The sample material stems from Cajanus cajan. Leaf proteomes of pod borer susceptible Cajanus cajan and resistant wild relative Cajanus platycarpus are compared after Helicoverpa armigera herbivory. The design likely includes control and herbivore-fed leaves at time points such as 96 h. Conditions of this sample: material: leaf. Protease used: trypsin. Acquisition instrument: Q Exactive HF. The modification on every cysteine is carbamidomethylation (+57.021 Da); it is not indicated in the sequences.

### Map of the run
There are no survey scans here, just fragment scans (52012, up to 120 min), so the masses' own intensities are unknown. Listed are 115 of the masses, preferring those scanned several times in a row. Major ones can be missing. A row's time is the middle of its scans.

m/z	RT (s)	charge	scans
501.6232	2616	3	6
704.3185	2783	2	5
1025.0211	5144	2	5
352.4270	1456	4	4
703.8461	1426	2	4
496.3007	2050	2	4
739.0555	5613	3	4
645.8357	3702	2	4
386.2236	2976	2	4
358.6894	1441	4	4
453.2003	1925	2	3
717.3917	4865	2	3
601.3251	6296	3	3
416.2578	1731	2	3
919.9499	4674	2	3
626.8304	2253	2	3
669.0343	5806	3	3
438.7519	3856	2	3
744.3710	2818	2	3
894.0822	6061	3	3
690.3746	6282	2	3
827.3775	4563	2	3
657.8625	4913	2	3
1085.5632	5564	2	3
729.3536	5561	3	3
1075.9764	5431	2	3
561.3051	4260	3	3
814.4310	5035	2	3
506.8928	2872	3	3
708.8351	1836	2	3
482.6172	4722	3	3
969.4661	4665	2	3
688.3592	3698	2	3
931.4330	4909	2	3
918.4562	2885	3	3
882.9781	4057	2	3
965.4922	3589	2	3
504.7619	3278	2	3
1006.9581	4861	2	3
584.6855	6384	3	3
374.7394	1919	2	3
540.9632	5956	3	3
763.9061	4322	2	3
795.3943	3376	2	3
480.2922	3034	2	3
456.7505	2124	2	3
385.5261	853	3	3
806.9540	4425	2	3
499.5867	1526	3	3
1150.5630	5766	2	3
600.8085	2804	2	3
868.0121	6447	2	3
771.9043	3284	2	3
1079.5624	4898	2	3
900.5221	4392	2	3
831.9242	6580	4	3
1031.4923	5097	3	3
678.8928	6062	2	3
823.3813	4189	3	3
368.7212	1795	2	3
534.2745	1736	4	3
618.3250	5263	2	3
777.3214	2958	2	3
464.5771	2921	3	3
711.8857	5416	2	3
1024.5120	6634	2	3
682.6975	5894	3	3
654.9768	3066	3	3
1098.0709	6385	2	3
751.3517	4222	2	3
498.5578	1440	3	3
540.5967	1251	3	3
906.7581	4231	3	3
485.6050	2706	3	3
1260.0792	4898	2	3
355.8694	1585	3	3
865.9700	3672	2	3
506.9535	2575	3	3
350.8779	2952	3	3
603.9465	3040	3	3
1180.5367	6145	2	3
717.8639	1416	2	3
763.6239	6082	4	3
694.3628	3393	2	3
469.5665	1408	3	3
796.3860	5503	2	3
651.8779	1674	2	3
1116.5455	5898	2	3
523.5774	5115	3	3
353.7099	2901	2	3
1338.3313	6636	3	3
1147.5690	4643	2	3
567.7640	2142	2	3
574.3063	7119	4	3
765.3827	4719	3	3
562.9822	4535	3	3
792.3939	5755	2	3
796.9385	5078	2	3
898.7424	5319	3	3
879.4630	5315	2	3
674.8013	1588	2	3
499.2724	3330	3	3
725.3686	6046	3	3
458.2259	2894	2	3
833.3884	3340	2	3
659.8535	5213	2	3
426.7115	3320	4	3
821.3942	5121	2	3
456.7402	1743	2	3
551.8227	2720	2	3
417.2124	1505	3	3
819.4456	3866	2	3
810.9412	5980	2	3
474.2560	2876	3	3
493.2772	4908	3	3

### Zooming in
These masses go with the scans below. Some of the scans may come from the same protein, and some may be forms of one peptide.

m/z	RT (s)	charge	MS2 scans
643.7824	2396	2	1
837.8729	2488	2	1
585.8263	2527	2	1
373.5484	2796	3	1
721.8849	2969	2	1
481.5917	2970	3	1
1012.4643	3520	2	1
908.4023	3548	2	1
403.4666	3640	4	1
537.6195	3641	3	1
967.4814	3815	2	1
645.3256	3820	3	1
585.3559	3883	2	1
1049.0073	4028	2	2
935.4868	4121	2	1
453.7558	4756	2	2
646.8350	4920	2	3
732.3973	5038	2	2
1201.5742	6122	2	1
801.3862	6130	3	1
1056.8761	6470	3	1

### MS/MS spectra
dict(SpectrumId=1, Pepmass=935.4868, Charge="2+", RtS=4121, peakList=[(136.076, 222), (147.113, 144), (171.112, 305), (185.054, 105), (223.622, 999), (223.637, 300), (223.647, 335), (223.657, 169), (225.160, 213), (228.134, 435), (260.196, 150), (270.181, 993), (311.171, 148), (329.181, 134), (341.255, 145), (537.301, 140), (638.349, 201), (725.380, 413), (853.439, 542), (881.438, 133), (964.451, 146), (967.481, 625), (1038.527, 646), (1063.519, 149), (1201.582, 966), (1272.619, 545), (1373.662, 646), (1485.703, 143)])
Putative IDs:
- LGVVQTAYANGASTNYLK (near certain, 99%)
Protein: Phosphoacetylglucosamine mutase (KK1_013345, A0A151TJ63)
Interpreted peaks: y1 = 147.113, y2 = 260.196, y4 = 537.301, y5 = 638.349, y6 = 725.380, y8 = 853.439, y9 = 967.481, y10 = 1038.527, y11 = 1201.582, y12 = 1272.619, y13 = 1373.662, b2 = 171.112, b3 = 270.181, VQ internal = 228.134, VQT-H2O internal = 311.171, VQT internal = 329.181, imm. Y = 136.076

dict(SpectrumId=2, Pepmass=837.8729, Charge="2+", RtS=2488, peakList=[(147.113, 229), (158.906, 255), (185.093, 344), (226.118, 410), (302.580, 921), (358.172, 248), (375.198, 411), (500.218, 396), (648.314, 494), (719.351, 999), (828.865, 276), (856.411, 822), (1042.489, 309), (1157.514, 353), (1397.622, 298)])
Putative IDs:
- EMKEDWHACLNNK (near certain, 99%)
Protein: Aconitate hydratase (KK1_012930, A0A151THX2)
Interpreted peaks: y1 = 147.113, y3 = 375.198, y5 = 648.314, y6 = 719.351, y7 = 856.411, y8 = 1042.489, y9 = 1157.514, y3-NH3 = 358.172, y11-NH3 = 1397.622, b4-H2O = 500.218, p-H2O²⁺ = 828.865

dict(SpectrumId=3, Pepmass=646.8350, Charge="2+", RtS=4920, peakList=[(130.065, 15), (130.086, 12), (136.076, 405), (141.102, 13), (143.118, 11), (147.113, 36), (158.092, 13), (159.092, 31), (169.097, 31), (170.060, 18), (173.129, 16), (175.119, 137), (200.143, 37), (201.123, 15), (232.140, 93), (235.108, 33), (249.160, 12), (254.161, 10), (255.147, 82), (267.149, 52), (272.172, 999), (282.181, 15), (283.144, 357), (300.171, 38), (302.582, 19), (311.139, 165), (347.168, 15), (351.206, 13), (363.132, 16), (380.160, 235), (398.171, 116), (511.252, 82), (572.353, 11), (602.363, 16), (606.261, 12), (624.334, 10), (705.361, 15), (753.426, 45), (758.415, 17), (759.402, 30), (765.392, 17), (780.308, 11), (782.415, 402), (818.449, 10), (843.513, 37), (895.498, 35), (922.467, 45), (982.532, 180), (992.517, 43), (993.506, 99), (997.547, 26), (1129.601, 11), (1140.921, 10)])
Putative IDs:
- YFSLPALNDPR (near certain, 99%)
Protein: Aconitate hydratase (KK1_012930, A0A151THX2)
Interpreted peaks: y1 = 175.119, y2 = 272.172, y7 = 782.415, y8 = 895.498, y9 = 982.532, y10 = 1129.601, b2 = 311.139, b3 = 398.171, b4 = 511.252, y1-NH3 = 158.092, y2-H2O = 254.161, y2-NH3 = 255.147, y7-NH3 = 765.392, b3-H2O = 380.160, a2 = 283.144, PA-CO internal = 141.102, PA internal = 169.097, SL-CO internal = 173.129, SL internal = 201.123, FS internal = 235.108, LPA internal = 282.181, imm. Y = 136.076

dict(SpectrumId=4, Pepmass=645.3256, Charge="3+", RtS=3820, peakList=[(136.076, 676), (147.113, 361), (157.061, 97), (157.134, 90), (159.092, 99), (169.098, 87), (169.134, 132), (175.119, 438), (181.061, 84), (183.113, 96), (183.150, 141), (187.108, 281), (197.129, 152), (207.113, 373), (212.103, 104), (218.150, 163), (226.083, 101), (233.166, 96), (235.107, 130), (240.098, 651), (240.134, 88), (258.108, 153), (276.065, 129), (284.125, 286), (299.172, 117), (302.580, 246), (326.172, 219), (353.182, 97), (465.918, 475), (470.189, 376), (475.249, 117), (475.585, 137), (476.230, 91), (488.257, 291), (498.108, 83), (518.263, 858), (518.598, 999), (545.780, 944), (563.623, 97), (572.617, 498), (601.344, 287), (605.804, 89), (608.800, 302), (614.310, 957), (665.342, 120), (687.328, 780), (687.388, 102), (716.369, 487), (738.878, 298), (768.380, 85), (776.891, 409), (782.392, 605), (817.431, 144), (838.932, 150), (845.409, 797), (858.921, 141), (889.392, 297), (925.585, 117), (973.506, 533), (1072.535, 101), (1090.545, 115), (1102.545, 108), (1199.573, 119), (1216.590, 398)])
Putative IDs:
- EQLSFLNEKEDINQAR (near certain, 99%)
Protein: Phosphoacetylglucosamine mutase (KK1_013345, A0A151TJ63)
Interpreted peaks: y1 = 175.119, y4 = 488.257, y5 = 601.344, y6 = 716.369, y7 = 845.409, y8 = 973.506, y9 = 1102.545, y10 = 1216.590, y10²⁺ = 608.800, y11²⁺ = 665.342, y12²⁺ = 738.878, y13²⁺ = 782.392, y14²⁺ = 838.932, b2 = 258.108, y10-NH3 = 1199.573, b2-H2O = 240.098, b3-H2O = 353.182, b9-NH3 = 1072.535

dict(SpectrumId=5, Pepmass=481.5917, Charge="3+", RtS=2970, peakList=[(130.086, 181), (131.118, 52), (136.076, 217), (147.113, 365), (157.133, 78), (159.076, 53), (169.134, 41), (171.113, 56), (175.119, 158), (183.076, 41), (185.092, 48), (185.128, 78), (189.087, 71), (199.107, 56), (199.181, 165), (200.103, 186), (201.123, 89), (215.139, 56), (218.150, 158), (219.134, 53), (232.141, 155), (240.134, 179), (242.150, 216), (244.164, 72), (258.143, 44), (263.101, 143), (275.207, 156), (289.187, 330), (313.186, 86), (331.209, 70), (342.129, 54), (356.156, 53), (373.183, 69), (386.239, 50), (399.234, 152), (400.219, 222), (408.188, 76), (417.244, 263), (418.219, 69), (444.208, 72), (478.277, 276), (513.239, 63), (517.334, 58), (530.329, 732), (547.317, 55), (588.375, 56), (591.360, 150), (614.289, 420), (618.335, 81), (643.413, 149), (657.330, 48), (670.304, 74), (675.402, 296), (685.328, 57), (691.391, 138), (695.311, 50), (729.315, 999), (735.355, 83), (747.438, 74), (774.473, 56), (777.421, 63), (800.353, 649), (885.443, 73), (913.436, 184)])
Putative IDs:
- DTRPSGDALLQAAK (near certain, 99%)
Protein: Phosphoacetylglucosamine mutase (KK1_013345, A0A151TJ63)
Interpreted peaks: y1 = 147.113, y2 = 218.150, y3 = 289.187, y4 = 417.244, y5 = 530.329, y6 = 643.413, b3 = 373.183, b6 = 614.289, b7 = 729.315, b8 = 800.353, b9 = 913.436, y1-NH3 = 130.086, y2-NH3 = 201.123, y4-H2O = 399.234, y4-NH3 = 400.219, b3-NH3 = 356.156, a2 = 189.087, a9 = 885.443, AL-CO internal = 157.133, PS internal = 185.092, AL internal = 185.128, QA internal = 200.103, LQ internal = 242.150, LQA internal = 313.186

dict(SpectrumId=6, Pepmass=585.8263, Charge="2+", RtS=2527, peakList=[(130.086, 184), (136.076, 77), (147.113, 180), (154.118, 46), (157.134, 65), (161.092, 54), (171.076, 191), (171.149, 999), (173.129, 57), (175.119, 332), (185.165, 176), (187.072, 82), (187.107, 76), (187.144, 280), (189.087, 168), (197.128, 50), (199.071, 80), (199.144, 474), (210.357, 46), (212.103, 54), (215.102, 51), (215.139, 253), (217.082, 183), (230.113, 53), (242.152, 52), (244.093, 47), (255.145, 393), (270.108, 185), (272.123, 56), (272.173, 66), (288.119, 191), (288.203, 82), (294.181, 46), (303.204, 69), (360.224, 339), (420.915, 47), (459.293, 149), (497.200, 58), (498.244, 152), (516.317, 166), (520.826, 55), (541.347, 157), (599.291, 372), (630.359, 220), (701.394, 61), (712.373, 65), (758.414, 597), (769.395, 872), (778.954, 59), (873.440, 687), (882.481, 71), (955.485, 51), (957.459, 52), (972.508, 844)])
Putative IDs:
- VVVDGANGVGGVK (near certain, 99%)
Protein: Phosphoacetylglucosamine mutase (KK1_013345, A0A151TJ63)
Interpreted peaks: y1 = 147.113, y3 = 303.204, y4 = 360.224, y5 = 459.293, y6 = 516.317, y7 = 630.359, y8 = 701.394, y9 = 758.414, y10 = 873.440, y11 = 972.508, b2 = 199.144, b8 = 712.373, y1-NH3 = 130.086, y11-NH3 = 955.485, a2 = 171.149, VD-CO internal = 187.107, VD internal = 215.102, DGA internal = 244.093, VDG internal = 272.123

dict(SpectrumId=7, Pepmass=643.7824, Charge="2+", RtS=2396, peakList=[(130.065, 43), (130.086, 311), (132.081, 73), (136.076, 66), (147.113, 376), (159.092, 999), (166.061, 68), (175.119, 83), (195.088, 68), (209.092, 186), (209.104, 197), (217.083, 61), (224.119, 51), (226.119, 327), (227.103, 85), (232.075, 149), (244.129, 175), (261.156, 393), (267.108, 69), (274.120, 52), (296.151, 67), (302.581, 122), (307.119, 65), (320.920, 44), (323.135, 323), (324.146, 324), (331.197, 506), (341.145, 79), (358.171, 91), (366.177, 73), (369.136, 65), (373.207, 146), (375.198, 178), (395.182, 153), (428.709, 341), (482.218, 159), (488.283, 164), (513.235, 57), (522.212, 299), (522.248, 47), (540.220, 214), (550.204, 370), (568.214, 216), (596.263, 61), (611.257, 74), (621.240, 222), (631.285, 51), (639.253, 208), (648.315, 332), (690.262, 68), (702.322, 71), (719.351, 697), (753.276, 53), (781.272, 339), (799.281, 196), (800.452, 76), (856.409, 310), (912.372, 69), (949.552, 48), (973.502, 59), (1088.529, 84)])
Compared with scan 2, the neutral mass is about 388.18 Da lighter. Shared peaks include that scan's y1, y3, y5, y6 and y7.
Putative IDs:
- EDWHACLNNK (near certain, 99%)
Protein: Aconitate hydratase (KK1_012930, A0A151THX2)
Interpreted peaks: y1 = 147.113, y2 = 261.156, y3 = 375.198, y4 = 488.283, y5 = 648.315, y6 = 719.351, y7 = 856.409, y7²⁺ = 428.709, b4 = 568.214, b5 = 639.253, b6 = 799.281, b7 = 912.372, y1-NH3 = 130.086, y2-NH3 = 244.129, y3-NH3 = 358.171, y5-NH3 = 631.285, y6-NH3 = 702.322, y8-NH3²⁺ = 513.235, b4-H2O = 550.204, b5-H2O = 621.240, b6-H2O = 781.272, a2 = 217.083, a4 = 540.220, a5 = 611.257, HA internal = 209.104, AC internal = 232.075, CL internal = 274.120, WH-CO internal = 296.151, WH internal = 324.146, HAC internal = 369.136, WHA internal = 395.182, HACL internal = 482.218, imm. W = 159.092

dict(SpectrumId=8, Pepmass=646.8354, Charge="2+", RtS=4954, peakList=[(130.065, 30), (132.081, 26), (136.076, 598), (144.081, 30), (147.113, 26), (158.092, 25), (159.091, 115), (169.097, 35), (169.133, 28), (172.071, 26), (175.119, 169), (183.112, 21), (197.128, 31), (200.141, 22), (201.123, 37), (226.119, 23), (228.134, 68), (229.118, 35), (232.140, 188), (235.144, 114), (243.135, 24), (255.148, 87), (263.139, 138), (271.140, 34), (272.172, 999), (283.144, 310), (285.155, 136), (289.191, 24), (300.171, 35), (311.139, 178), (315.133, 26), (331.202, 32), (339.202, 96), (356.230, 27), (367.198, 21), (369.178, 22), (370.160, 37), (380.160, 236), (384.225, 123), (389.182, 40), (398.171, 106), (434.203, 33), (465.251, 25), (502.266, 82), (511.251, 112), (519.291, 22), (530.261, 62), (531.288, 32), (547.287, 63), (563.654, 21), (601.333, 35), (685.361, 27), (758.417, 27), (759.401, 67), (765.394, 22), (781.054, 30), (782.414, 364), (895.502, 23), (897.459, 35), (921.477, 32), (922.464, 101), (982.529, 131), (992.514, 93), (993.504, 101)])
The same precursor as scan 3. Recurring here: that scan's b2, b3, b4, y1, y2, y7, y8 and y9.
Putative IDs:
- YFSLPALNDPR (near certain, 99%)
Protein: Aconitate hydratase (KK1_012930, A0A151THX2)
Interpreted peaks: y1 = 175.119, y2 = 272.172, y6 = 685.361, y7 = 782.414, y8 = 895.502, y9 = 982.529, b2 = 311.139, b3 = 398.171, b4 = 511.251, y1-NH3 = 158.092, y2-NH3 = 255.148, y7-NH3 = 765.394, b3-H2O = 380.160, a2 = 283.144, PA internal = 169.097, SL-H2O internal = 183.112, LN-CO internal = 200.141, SL internal = 201.123, LN internal = 228.134, imm. Y = 136.076

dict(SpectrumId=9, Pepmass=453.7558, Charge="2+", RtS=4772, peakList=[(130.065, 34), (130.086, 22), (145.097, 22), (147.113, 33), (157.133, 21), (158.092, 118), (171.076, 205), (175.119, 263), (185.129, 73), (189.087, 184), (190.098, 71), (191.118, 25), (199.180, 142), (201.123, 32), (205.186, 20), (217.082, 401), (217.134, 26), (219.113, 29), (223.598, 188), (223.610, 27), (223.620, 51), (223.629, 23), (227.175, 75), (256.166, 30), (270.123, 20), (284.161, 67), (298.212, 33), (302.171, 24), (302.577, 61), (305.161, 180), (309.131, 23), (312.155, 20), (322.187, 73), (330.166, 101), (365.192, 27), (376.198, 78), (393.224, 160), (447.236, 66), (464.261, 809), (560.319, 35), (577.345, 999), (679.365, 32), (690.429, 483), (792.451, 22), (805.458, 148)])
Putative IDs:
- TVEAFIAR (likely, 70%)
- TVEAIFAR (long shot, 5%)
These differ by one swap of neighbours.
Protein: DUF4408 domain-containing protein (KK1_012390, A0A151TGJ1), if the peptide is right
Interpreted peaks (best match): y1 = 175.119, y5 = 577.345, y7 = 805.458, b2 = 201.123, b3 = 330.166, y1-NH3 = 158.092, y5-NH3 = 560.319, b3-H2O = 312.155, a3 = 302.171

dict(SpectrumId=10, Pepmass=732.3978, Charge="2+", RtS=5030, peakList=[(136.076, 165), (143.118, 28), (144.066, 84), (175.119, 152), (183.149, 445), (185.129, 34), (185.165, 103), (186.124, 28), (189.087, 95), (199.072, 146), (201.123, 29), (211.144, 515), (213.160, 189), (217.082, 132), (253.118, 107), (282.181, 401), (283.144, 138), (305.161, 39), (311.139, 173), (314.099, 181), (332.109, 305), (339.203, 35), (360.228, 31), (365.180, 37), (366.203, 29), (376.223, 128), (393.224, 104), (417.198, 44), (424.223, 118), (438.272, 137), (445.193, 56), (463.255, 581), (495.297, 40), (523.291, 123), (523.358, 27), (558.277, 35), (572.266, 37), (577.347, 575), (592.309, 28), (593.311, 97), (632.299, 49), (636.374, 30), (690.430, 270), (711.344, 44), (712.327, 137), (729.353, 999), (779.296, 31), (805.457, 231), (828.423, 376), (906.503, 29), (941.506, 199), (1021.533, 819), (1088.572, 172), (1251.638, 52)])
Putative IDs:
- LVYFIVPPESSGR (near certain, 99%)
Protein: Phosphoacetylglucosamine mutase (KK1_013345, A0A151TJ63)
Interpreted peaks: y1 = 175.119, y6 = 632.299, y7 = 729.353, y7²⁺ = 365.180, y8 = 828.423, y9 = 941.506, y10 = 1088.572, y11 = 1251.638, b2 = 213.160, b3 = 376.223, b4 = 523.291, b5 = 636.374, y7-H2O = 711.344, y7-NH3 = 712.327, a2 = 185.165, a4 = 495.297, FIV internal = 360.228, YFI internal = 424.223, imm. Y = 136.076

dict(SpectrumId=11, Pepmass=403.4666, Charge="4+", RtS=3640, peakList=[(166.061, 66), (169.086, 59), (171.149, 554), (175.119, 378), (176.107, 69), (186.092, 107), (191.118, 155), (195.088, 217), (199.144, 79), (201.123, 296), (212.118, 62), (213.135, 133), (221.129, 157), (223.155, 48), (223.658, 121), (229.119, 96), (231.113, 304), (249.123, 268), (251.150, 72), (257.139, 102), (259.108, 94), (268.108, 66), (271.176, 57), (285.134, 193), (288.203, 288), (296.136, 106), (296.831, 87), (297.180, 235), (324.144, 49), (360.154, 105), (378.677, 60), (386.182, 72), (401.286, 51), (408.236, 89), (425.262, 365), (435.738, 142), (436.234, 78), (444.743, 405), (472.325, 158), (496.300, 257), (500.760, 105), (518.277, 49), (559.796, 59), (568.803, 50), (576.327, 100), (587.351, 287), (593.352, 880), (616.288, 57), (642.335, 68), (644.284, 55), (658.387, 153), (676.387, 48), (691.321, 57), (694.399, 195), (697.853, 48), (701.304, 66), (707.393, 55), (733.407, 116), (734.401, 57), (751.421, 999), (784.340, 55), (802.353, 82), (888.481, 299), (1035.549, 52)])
Putative IDs:
- VVEFTFHGTPAHLR (near certain, 99%)
Protein: Aconitate hydratase (KK1_012930, A0A151THX2)
Interpreted peaks: y1 = 175.119, y2 = 288.203, y3 = 425.262, y3²⁺ = 213.135, y4 = 496.300, y5 = 593.352, y5²⁺ = 297.180, y6 = 694.399, y7 = 751.421, y8 = 888.481, y8²⁺ = 444.743, y8³⁺ = 296.831, y9 = 1035.549, y9²⁺ = 518.277, y10²⁺ = 568.803, y11²⁺ = 642.335, b2 = 199.144, y2-NH3 = 271.176, y3-NH3 = 408.236, y5-NH3 = 576.327, y6-H2O = 676.387, y7-H2O = 733.407, y7-NH3 = 734.401, y8-H2O²⁺ = 435.738, y8-NH3²⁺ = 436.234, y10-H2O²⁺ = 559.796, y12-H2O²⁺ = 697.853, a2 = 171.149, HG internal = 195.088, VE-CO internal = 201.123, FT-CO internal = 221.129, HL-CO internal = 223.155, VE internal = 229.119, FT-H2O internal = 231.113, FT internal = 249.123, HL internal = 251.150, FH-CO internal = 257.139, FH internal = 285.134, HGT internal = 296.136, TFH internal = 386.182

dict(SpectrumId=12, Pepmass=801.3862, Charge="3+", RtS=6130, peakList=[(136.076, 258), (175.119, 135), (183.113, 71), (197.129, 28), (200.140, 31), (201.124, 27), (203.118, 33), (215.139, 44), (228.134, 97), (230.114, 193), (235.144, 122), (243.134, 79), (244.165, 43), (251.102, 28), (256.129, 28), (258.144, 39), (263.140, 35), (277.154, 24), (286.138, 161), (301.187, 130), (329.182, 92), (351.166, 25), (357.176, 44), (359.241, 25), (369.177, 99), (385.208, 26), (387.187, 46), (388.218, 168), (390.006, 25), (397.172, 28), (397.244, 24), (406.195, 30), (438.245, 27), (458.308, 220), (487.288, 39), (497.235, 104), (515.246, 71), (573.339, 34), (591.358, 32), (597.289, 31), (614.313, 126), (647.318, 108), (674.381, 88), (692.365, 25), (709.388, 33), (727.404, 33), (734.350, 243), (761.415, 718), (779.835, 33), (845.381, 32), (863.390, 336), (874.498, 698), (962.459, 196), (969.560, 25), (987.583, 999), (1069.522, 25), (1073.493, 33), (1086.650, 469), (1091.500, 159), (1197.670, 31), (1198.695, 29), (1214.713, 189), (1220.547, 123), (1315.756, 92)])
Putative IDs:
- VYSSYLELNLEEVESCVSGPK (near certain, 99%)
Protein: Aconitate hydratase (KK1_012930, A0A151THX2)
Interpreted peaks: y2 = 244.165, y3 = 301.187, y4 = 388.218, y5 = 487.288, y6 = 647.318, y7 = 734.350, y8 = 863.390, y9 = 962.459, y10 = 1091.500, y11 = 1220.547, b2 = 263.140, b9 = 1069.522, y8-H2O = 845.381, y10-H2O = 1073.493, a2 = 235.144, ELN internal = 357.176, YLE internal = 406.195, imm. Y = 136.076
Likely co-fragmented peptide: DGLTQVLISTDVLAR, 2+, precursor 800.95. Ions: y1 = 175.119, b3 = 286.138, y3 = 359.241, b4 = 387.187, y4 = 458.308, b5 = 515.246, y5 = 573.339, b6 = 614.313, y6 = 674.381, y7 = 761.415, y8 = 874.498, y9 = 987.583, y10 = 1086.650, y11 = 1214.713, y12 = 1315.756

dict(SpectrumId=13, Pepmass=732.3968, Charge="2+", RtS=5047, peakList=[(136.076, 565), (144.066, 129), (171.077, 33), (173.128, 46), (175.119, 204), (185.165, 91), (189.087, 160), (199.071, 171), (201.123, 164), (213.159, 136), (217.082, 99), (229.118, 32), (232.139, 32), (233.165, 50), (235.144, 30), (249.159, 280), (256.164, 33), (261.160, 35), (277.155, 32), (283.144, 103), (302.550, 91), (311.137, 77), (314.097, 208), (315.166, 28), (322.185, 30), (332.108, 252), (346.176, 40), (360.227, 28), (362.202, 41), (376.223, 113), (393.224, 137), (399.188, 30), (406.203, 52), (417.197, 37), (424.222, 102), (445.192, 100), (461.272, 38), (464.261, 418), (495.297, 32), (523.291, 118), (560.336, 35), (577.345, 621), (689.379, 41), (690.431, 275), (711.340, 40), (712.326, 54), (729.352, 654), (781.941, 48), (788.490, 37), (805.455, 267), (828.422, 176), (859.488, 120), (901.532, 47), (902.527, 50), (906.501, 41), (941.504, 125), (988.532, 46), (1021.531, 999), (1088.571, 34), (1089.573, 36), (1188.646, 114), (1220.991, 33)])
The same precursor as scan 10 and at about the same time. The peaks in common include that scan's b2, b3, b4, y1, y7, y8, y9 and y10.
Putative IDs:
- LVYFIVPPESSGR (near certain, 99%)
Protein: Phosphoacetylglucosamine mutase (KK1_013345, A0A151TJ63)
Interpreted peaks: y1 = 175.119, y2 = 232.139, y4 = 406.203, y7 = 729.352, y8 = 828.422, y9 = 941.504, y10 = 1088.571, b2 = 213.159, b3 = 376.223, b4 = 523.291, y7-H2O = 711.340, y7-NH3 = 712.326, a2 = 185.165, a4 = 495.297, FIV internal = 360.227, YFI internal = 424.222, imm. Y = 136.076, y10 iso1 = 1089.573

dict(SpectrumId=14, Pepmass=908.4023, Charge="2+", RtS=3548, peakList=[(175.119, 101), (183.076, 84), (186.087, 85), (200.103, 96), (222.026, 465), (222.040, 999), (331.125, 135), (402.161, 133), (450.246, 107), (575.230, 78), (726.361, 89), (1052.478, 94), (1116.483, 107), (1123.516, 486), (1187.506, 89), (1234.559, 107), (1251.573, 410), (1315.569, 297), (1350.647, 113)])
Putative IDs:
- SENAVQANM(ox)EFEFQR (near certain, 99%)
Protein: Aconitate hydratase (KK1_012930, A0A151THX2)
Interpreted peaks: y1 = 175.119, y3 = 450.246, y5 = 726.361, y8 = 1116.483, y9 = 1187.506, y10 = 1315.569, b3 = 331.125, b4 = 402.161, y8-CH4SO = 1052.478, y9-CH4SO = 1123.516, y10-CH4SO = 1251.573, y11-CH4SO = 1350.647

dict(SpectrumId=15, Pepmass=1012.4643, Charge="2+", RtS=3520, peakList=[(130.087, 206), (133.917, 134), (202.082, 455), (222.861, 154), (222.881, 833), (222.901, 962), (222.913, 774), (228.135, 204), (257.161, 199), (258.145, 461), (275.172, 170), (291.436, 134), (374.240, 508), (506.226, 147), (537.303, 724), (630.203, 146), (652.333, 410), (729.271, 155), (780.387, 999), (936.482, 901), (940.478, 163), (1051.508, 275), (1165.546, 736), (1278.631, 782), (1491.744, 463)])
Putative IDs:
- NSSEDGGVLNDGVGADYVQK (near certain, 99%)
Protein: Phosphoacetylglucosamine mutase (KK1_013345, A0A151TJ63)
Interpreted peaks: y2 = 275.172, y3 = 374.240, y4 = 537.303, y5 = 652.333, y7 = 780.387, y9 = 936.482, y10 = 1051.508, y11 = 1165.546, y12 = 1278.631, y15 = 1491.744, b2 = 202.082, y1-NH3 = 130.087, y2-H2O = 257.161, y2-NH3 = 258.145, b7-NH3 = 630.203, b8-NH3 = 729.271, LN internal = 228.135, DYVQ internal = 506.226

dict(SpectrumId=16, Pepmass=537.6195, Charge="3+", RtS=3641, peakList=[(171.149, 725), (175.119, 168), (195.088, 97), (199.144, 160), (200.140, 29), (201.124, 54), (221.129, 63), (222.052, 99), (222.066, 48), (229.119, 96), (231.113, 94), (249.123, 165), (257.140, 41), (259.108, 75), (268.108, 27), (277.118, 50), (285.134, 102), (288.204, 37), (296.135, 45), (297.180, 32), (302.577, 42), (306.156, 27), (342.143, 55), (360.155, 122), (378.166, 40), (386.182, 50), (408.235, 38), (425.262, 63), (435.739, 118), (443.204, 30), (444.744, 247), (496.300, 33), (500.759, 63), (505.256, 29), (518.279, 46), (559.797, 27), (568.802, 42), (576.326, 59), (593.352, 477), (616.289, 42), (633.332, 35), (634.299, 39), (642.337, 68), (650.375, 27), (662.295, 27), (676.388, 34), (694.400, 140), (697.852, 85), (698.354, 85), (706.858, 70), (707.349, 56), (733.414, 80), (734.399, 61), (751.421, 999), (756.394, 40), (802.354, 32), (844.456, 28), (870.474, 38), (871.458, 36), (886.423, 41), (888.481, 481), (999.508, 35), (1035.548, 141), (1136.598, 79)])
Same neutral mass as scan 11, in a different charge state and at about the same time. Shared peaks include that scan's y6, y7, y8, y8²⁺, y9, y9²⁺, y10²⁺ and y11²⁺.
Putative IDs:
- VVEFTFHGTPAHLR (near certain, 99%)
Protein: Aconitate hydratase (KK1_012930, A0A151THX2)
Interpreted peaks: y1 = 175.119, y2 = 288.204, y3 = 425.262, y4 = 496.300, y5 = 593.352, y5²⁺ = 297.180, y6 = 694.400, y7 = 751.421, y8 = 888.481, y8²⁺ = 444.744, y9 = 1035.548, y9²⁺ = 518.279, y10 = 1136.598, y10²⁺ = 568.802, y11²⁺ = 642.337, y12²⁺ = 706.858, y13²⁺ = 756.394, b2 = 199.144, y3-NH3 = 408.235, y5-NH3 = 576.326, y6-H2O = 676.388, y7-H2O = 733.414, y7-NH3 = 734.399, y8-H2O = 870.474, y8-NH3 = 871.458, y8-H2O²⁺ = 435.739, y10-H2O²⁺ = 559.797, y11-H2O²⁺ = 633.332, y12-H2O²⁺ = 697.852, a2 = 171.149, HG internal = 195.088, VE-CO internal = 201.124, FT-CO internal = 221.129, VE internal = 229.119, FT-H2O internal = 231.113, FT internal = 249.123, FH-CO internal = 257.140, EF-H2O internal = 259.108, EF internal = 277.118, FH internal = 285.134, HGT internal = 296.135, PAH internal = 306.156, EFT-H2O internal = 360.155, EFT internal = 378.166, TFH internal = 386.182, TFHG internal = 443.204, y12-H2O²⁺ iso1 = 698.354

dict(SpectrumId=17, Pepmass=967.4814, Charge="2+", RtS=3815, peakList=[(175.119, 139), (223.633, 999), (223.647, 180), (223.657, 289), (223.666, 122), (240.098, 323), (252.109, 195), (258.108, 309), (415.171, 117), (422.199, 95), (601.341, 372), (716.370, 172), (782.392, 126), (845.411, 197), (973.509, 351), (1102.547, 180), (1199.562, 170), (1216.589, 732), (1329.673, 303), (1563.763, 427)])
The same neutral mass as scan 4, at another charge and at about the same time. Recurring here: scan 4's y1, y5, y6, y7, y8, y9, y10 and y13²⁺.
Putative IDs:
- EQLSFLNEKEDINQAR (near certain, 99%)
Protein: Phosphoacetylglucosamine mutase (KK1_013345, A0A151TJ63)
Interpreted peaks: y1 = 175.119, y5 = 601.341, y6 = 716.370, y7 = 845.411, y8 = 973.509, y9 = 1102.547, y10 = 1216.589, y11 = 1329.673, y13 = 1563.763, y13²⁺ = 782.392, b2 = 258.108, y10-NH3 = 1199.562, b2-H2O = 240.098

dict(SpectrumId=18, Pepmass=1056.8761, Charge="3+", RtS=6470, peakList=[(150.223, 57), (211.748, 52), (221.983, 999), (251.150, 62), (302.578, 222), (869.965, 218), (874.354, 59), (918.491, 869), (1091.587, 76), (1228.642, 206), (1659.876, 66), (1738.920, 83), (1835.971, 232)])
Putative IDs:
- WGSNAFNNMLVVPPGSGIVHQVNLEYLGR (toss-up, 60%)
Protein: Aconitate hydratase (KK1_012930, A0A151THX2), if the peptide is right
Interpreted peaks: y9 = 1091.587, y10 = 1228.642, y16 = 1738.920, y16²⁺ = 869.965, y17 = 1835.971, y17²⁺ = 918.491, b8-NH3 = 874.354

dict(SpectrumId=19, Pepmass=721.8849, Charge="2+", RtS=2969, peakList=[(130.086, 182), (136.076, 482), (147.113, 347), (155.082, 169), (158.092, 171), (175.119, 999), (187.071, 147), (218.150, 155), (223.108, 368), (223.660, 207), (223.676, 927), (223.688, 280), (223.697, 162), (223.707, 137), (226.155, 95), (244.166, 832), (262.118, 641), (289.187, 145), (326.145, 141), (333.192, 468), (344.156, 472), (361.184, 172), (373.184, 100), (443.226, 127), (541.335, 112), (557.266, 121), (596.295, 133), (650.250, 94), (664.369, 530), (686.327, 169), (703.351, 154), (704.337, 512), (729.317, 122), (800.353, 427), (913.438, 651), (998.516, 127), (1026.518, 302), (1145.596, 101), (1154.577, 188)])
The same neutral mass as scan 5, at another charge and at about the same time. The peaks in common include scan 5's b3, b7, b8, b9, y1, y2 and y3.
Putative IDs:
- DTRPSGDALLQAAK (near certain, 99%)
Protein: Phosphoacetylglucosamine mutase (KK1_013345, A0A151TJ63)
Interpreted peaks: y1 = 147.113, y2 = 218.150, y3 = 289.187, y13²⁺ = 664.369, b3 = 373.184, b5 = 557.266, b7 = 729.317, b8 = 800.353, b9 = 913.438, b10 = 1026.518, b11 = 1154.577, y1-NH3 = 130.086

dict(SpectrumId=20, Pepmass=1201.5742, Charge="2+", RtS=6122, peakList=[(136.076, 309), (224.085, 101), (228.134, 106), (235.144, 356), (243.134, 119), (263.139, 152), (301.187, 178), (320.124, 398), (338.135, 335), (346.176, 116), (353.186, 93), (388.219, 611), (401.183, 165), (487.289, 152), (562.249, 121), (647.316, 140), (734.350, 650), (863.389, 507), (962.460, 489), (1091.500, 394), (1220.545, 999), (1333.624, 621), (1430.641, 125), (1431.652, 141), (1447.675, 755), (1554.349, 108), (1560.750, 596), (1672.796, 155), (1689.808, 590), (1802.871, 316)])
Same neutral mass as scan 12, at another charge and at about the same time. The peaks in common include that scan's y4, y5, y6, y7, y8, y9, y10 and y11.
Putative IDs:
- VYSSYLELNLEEVESCVSGPK (near certain, 99%)
Protein: Aconitate hydratase (KK1_012930, A0A151THX2)
Interpreted peaks: y3 = 301.187, y4 = 388.219, y5 = 487.289, y6 = 647.316, y7 = 734.350, y8 = 863.389, y9 = 962.460, y10 = 1091.500, y11 = 1220.545, y12 = 1333.624, y13 = 1447.675, y14 = 1560.750, y15 = 1689.808, y16 = 1802.871, b2 = 263.139, y13-NH3 = 1430.641, y15-NH3 = 1672.796, a2 = 235.144, LN internal = 228.134, LE internal = 243.134, YSS-H2O internal = 320.124, YSS internal = 338.135, imm. Y = 136.076, y13-NH3 iso1 = 1431.652

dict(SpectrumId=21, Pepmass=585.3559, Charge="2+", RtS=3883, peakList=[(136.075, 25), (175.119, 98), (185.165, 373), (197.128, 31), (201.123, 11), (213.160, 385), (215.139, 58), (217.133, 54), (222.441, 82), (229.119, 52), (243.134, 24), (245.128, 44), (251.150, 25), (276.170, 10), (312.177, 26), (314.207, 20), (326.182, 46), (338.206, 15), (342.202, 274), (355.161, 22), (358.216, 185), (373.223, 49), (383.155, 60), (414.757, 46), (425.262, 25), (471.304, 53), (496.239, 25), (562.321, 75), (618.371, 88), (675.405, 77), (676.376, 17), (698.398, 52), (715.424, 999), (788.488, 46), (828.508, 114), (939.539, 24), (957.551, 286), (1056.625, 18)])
Putative IDs:
- LVEIPFKPAR (near certain, 99%)
Protein: Aconitate hydratase (KK1_012930, A0A151THX2)
Interpreted peaks: y1 = 175.119, y4 = 471.304, y5 = 618.371, y6 = 715.424, y6²⁺ = 358.216, y7 = 828.508, y7²⁺ = 414.757, y8 = 957.551, y9 = 1056.625, b2 = 213.160, b3 = 342.202, y3-NH3 = 326.182, y6-NH3 = 698.398, y8-H2O = 939.539, a2 = 185.165, a3 = 314.207, VE-CO internal = 201.123, EI-CO internal = 215.139, PF-CO internal = 217.133, VE internal = 229.119, EI internal = 243.134, PF internal = 245.128, FK internal = 276.170, PFK internal = 373.223

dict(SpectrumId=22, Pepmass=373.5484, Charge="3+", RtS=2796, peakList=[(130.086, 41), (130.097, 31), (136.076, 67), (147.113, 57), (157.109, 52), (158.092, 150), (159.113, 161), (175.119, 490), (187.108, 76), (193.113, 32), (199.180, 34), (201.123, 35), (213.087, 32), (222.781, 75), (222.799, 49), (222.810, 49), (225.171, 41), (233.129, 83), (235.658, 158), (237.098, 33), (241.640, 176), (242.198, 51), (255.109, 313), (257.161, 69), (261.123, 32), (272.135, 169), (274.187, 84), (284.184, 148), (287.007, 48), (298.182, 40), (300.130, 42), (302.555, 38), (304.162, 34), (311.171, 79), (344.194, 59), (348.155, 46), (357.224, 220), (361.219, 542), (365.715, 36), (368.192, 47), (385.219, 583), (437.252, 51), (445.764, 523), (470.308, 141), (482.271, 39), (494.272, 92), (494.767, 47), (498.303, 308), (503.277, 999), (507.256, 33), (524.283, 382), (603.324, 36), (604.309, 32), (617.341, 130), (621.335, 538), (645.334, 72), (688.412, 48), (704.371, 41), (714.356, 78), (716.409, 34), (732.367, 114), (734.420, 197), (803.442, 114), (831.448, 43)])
Putative IDs:
- IDRLPYSVR (near certain, 99%)
Protein: Aconitate hydratase (KK1_012930, A0A151THX2)
Interpreted peaks: y1 = 175.119, y2 = 274.187, y3 = 361.219, y4 = 524.283, y5 = 621.335, y5²⁺ = 311.171, y6 = 734.420, y7²⁺ = 445.764, y8²⁺ = 503.277, b3 = 385.219, b3²⁺ = 193.113, b4 = 498.303, b5²⁺ = 298.182, y1-H2O = 157.109, y1-NH3 = 158.092, y2-NH3 = 257.161, y3-NH3 = 344.194, y4-NH3 = 507.256, y5-H2O = 603.324, y5-NH3 = 604.309, y6-H2O = 716.409, y7-NH3²⁺ = 437.252, y8-H2O²⁺ = 494.272, y8-NH3²⁺ = 494.767, b3-NH3 = 368.192, a2 = 201.123, a3 = 357.224, a4 = 470.308, SV-CO internal = 159.113, SV internal = 187.108, PY-CO internal = 233.129, PY internal = 261.123, DR internal = 272.135, PYS internal = 348.155, DRLP internal = 482.271, imm. Y = 136.076

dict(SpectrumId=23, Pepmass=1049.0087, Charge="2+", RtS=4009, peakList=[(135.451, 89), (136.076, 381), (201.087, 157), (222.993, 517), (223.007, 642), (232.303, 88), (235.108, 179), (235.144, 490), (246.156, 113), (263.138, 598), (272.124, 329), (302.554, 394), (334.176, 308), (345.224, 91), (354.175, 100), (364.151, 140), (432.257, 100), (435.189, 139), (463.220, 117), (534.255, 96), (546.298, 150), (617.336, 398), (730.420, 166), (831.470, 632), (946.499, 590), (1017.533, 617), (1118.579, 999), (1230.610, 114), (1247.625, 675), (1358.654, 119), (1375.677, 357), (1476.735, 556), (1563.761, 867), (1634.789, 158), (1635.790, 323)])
Putative IDs:
- VYAEASTQETADTLANSVAR (near certain, 99%)
Protein: Phosphoacetylglucosamine mutase (KK1_013345, A0A151TJ63)
Interpreted peaks: y2 = 246.156, y3 = 345.224, y4 = 432.257, y5 = 546.298, y6 = 617.336, y7 = 730.420, y8 = 831.470, y9 = 946.499, y10 = 1017.533, y11 = 1118.579, y12 = 1247.625, y13 = 1375.677, y14 = 1476.735, y15 = 1563.761, y16 = 1634.789, b2 = 263.138, b3 = 334.176, b4 = 463.220, b5 = 534.255, y13-NH3 = 1358.654, a2 = 235.144, AE internal = 201.087, YA internal = 235.108, AEA internal = 272.124, YAE internal = 364.151, YAEA internal = 435.189, imm. Y = 136.076

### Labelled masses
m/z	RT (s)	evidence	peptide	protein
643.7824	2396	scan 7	EDWHACLNNK	Aconitate hydratase (A0A151THX2)
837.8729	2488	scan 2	EMKEDWHACLNNK	Aconitate hydratase (A0A151THX2)
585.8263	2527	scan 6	VVVDGANGVGGVK	Phosphoacetylglucosamine mutase (A0A151TJ63)
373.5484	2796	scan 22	IDRLPYSVR	Aconitate hydratase (A0A151THX2)
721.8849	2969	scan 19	DTRPSGDALLQAAK	Phosphoacetylglucosamine mutase (A0A151TJ63)
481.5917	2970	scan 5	DTRPSGDALLQAAK	Phosphoacetylglucosamine mutase (A0A151TJ63)
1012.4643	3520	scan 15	NSSEDGGVLNDGVGADYVQK	Phosphoacetylglucosamine mutase (A0A151TJ63)
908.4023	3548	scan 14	SENAVQANM(ox)EFEFQR	Aconitate hydratase (A0A151THX2)
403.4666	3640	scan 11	VVEFTFHGTPAHLR	Aconitate hydratase (A0A151THX2)
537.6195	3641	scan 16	VVEFTFHGTPAHLR	Aconitate hydratase (A0A151THX2)
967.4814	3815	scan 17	EQLSFLNEKEDINQAR	Phosphoacetylglucosamine mutase (A0A151TJ63)
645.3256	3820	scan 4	EQLSFLNEKEDINQAR	Phosphoacetylglucosamine mutase (A0A151TJ63)
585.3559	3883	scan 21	LVEIPFKPAR	Aconitate hydratase (A0A151THX2)
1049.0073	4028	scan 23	VYAEASTQETADTLANSVAR	Phosphoacetylglucosamine mutase (A0A151TJ63)
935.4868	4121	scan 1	LGVVQTAYANGASTNYLK	Phosphoacetylglucosamine mutase (A0A151TJ63)
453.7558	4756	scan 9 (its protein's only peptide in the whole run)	TVEAFIAR (uncertain)	DUF4408 domain-containing protein (A0A151TGJ1), if the peptide is right (rests on one peptide)
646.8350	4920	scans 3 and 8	YFSLPALNDPR	Aconitate hydratase (A0A151THX2)
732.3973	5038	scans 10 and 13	LVYFIVPPESSGR	Phosphoacetylglucosamine mutase (A0A151TJ63)
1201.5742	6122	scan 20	VYSSYLELNLEEVESCVSGPK	Aconitate hydratase (A0A151THX2)
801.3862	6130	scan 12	VYSSYLELNLEEVESCVSGPK	Aconitate hydratase (A0A151THX2)
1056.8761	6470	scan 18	WGSNAFNNMLVVPPGSGIVHQVNLEYLGR (uncertain)	Aconitate hydratase (A0A151THX2), if the peptide is right

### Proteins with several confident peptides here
- Scans 1, 4, 5, 6, 10, 13, 15, 17, 19 and 23: 7 peptides of Phosphoacetylglucosamine mutase (KK1_013345, A0A151TJ63). These scans cover residues 134-147, 216-228, 245-264, 291-303, 322-355 and 526-545 of its 556 residues.
- Scans 2, 3, 7, 8, 11, 12, 14, 16, 20, 21 and 22: 8 peptides of Aconitate hydratase (KK1_012930, A0A151THX2). These scans cover residues 25-44, 77-86, 139-153, 358-378, 388-400 and 416-429 of its 900 residues. Scan 18 may belong here too.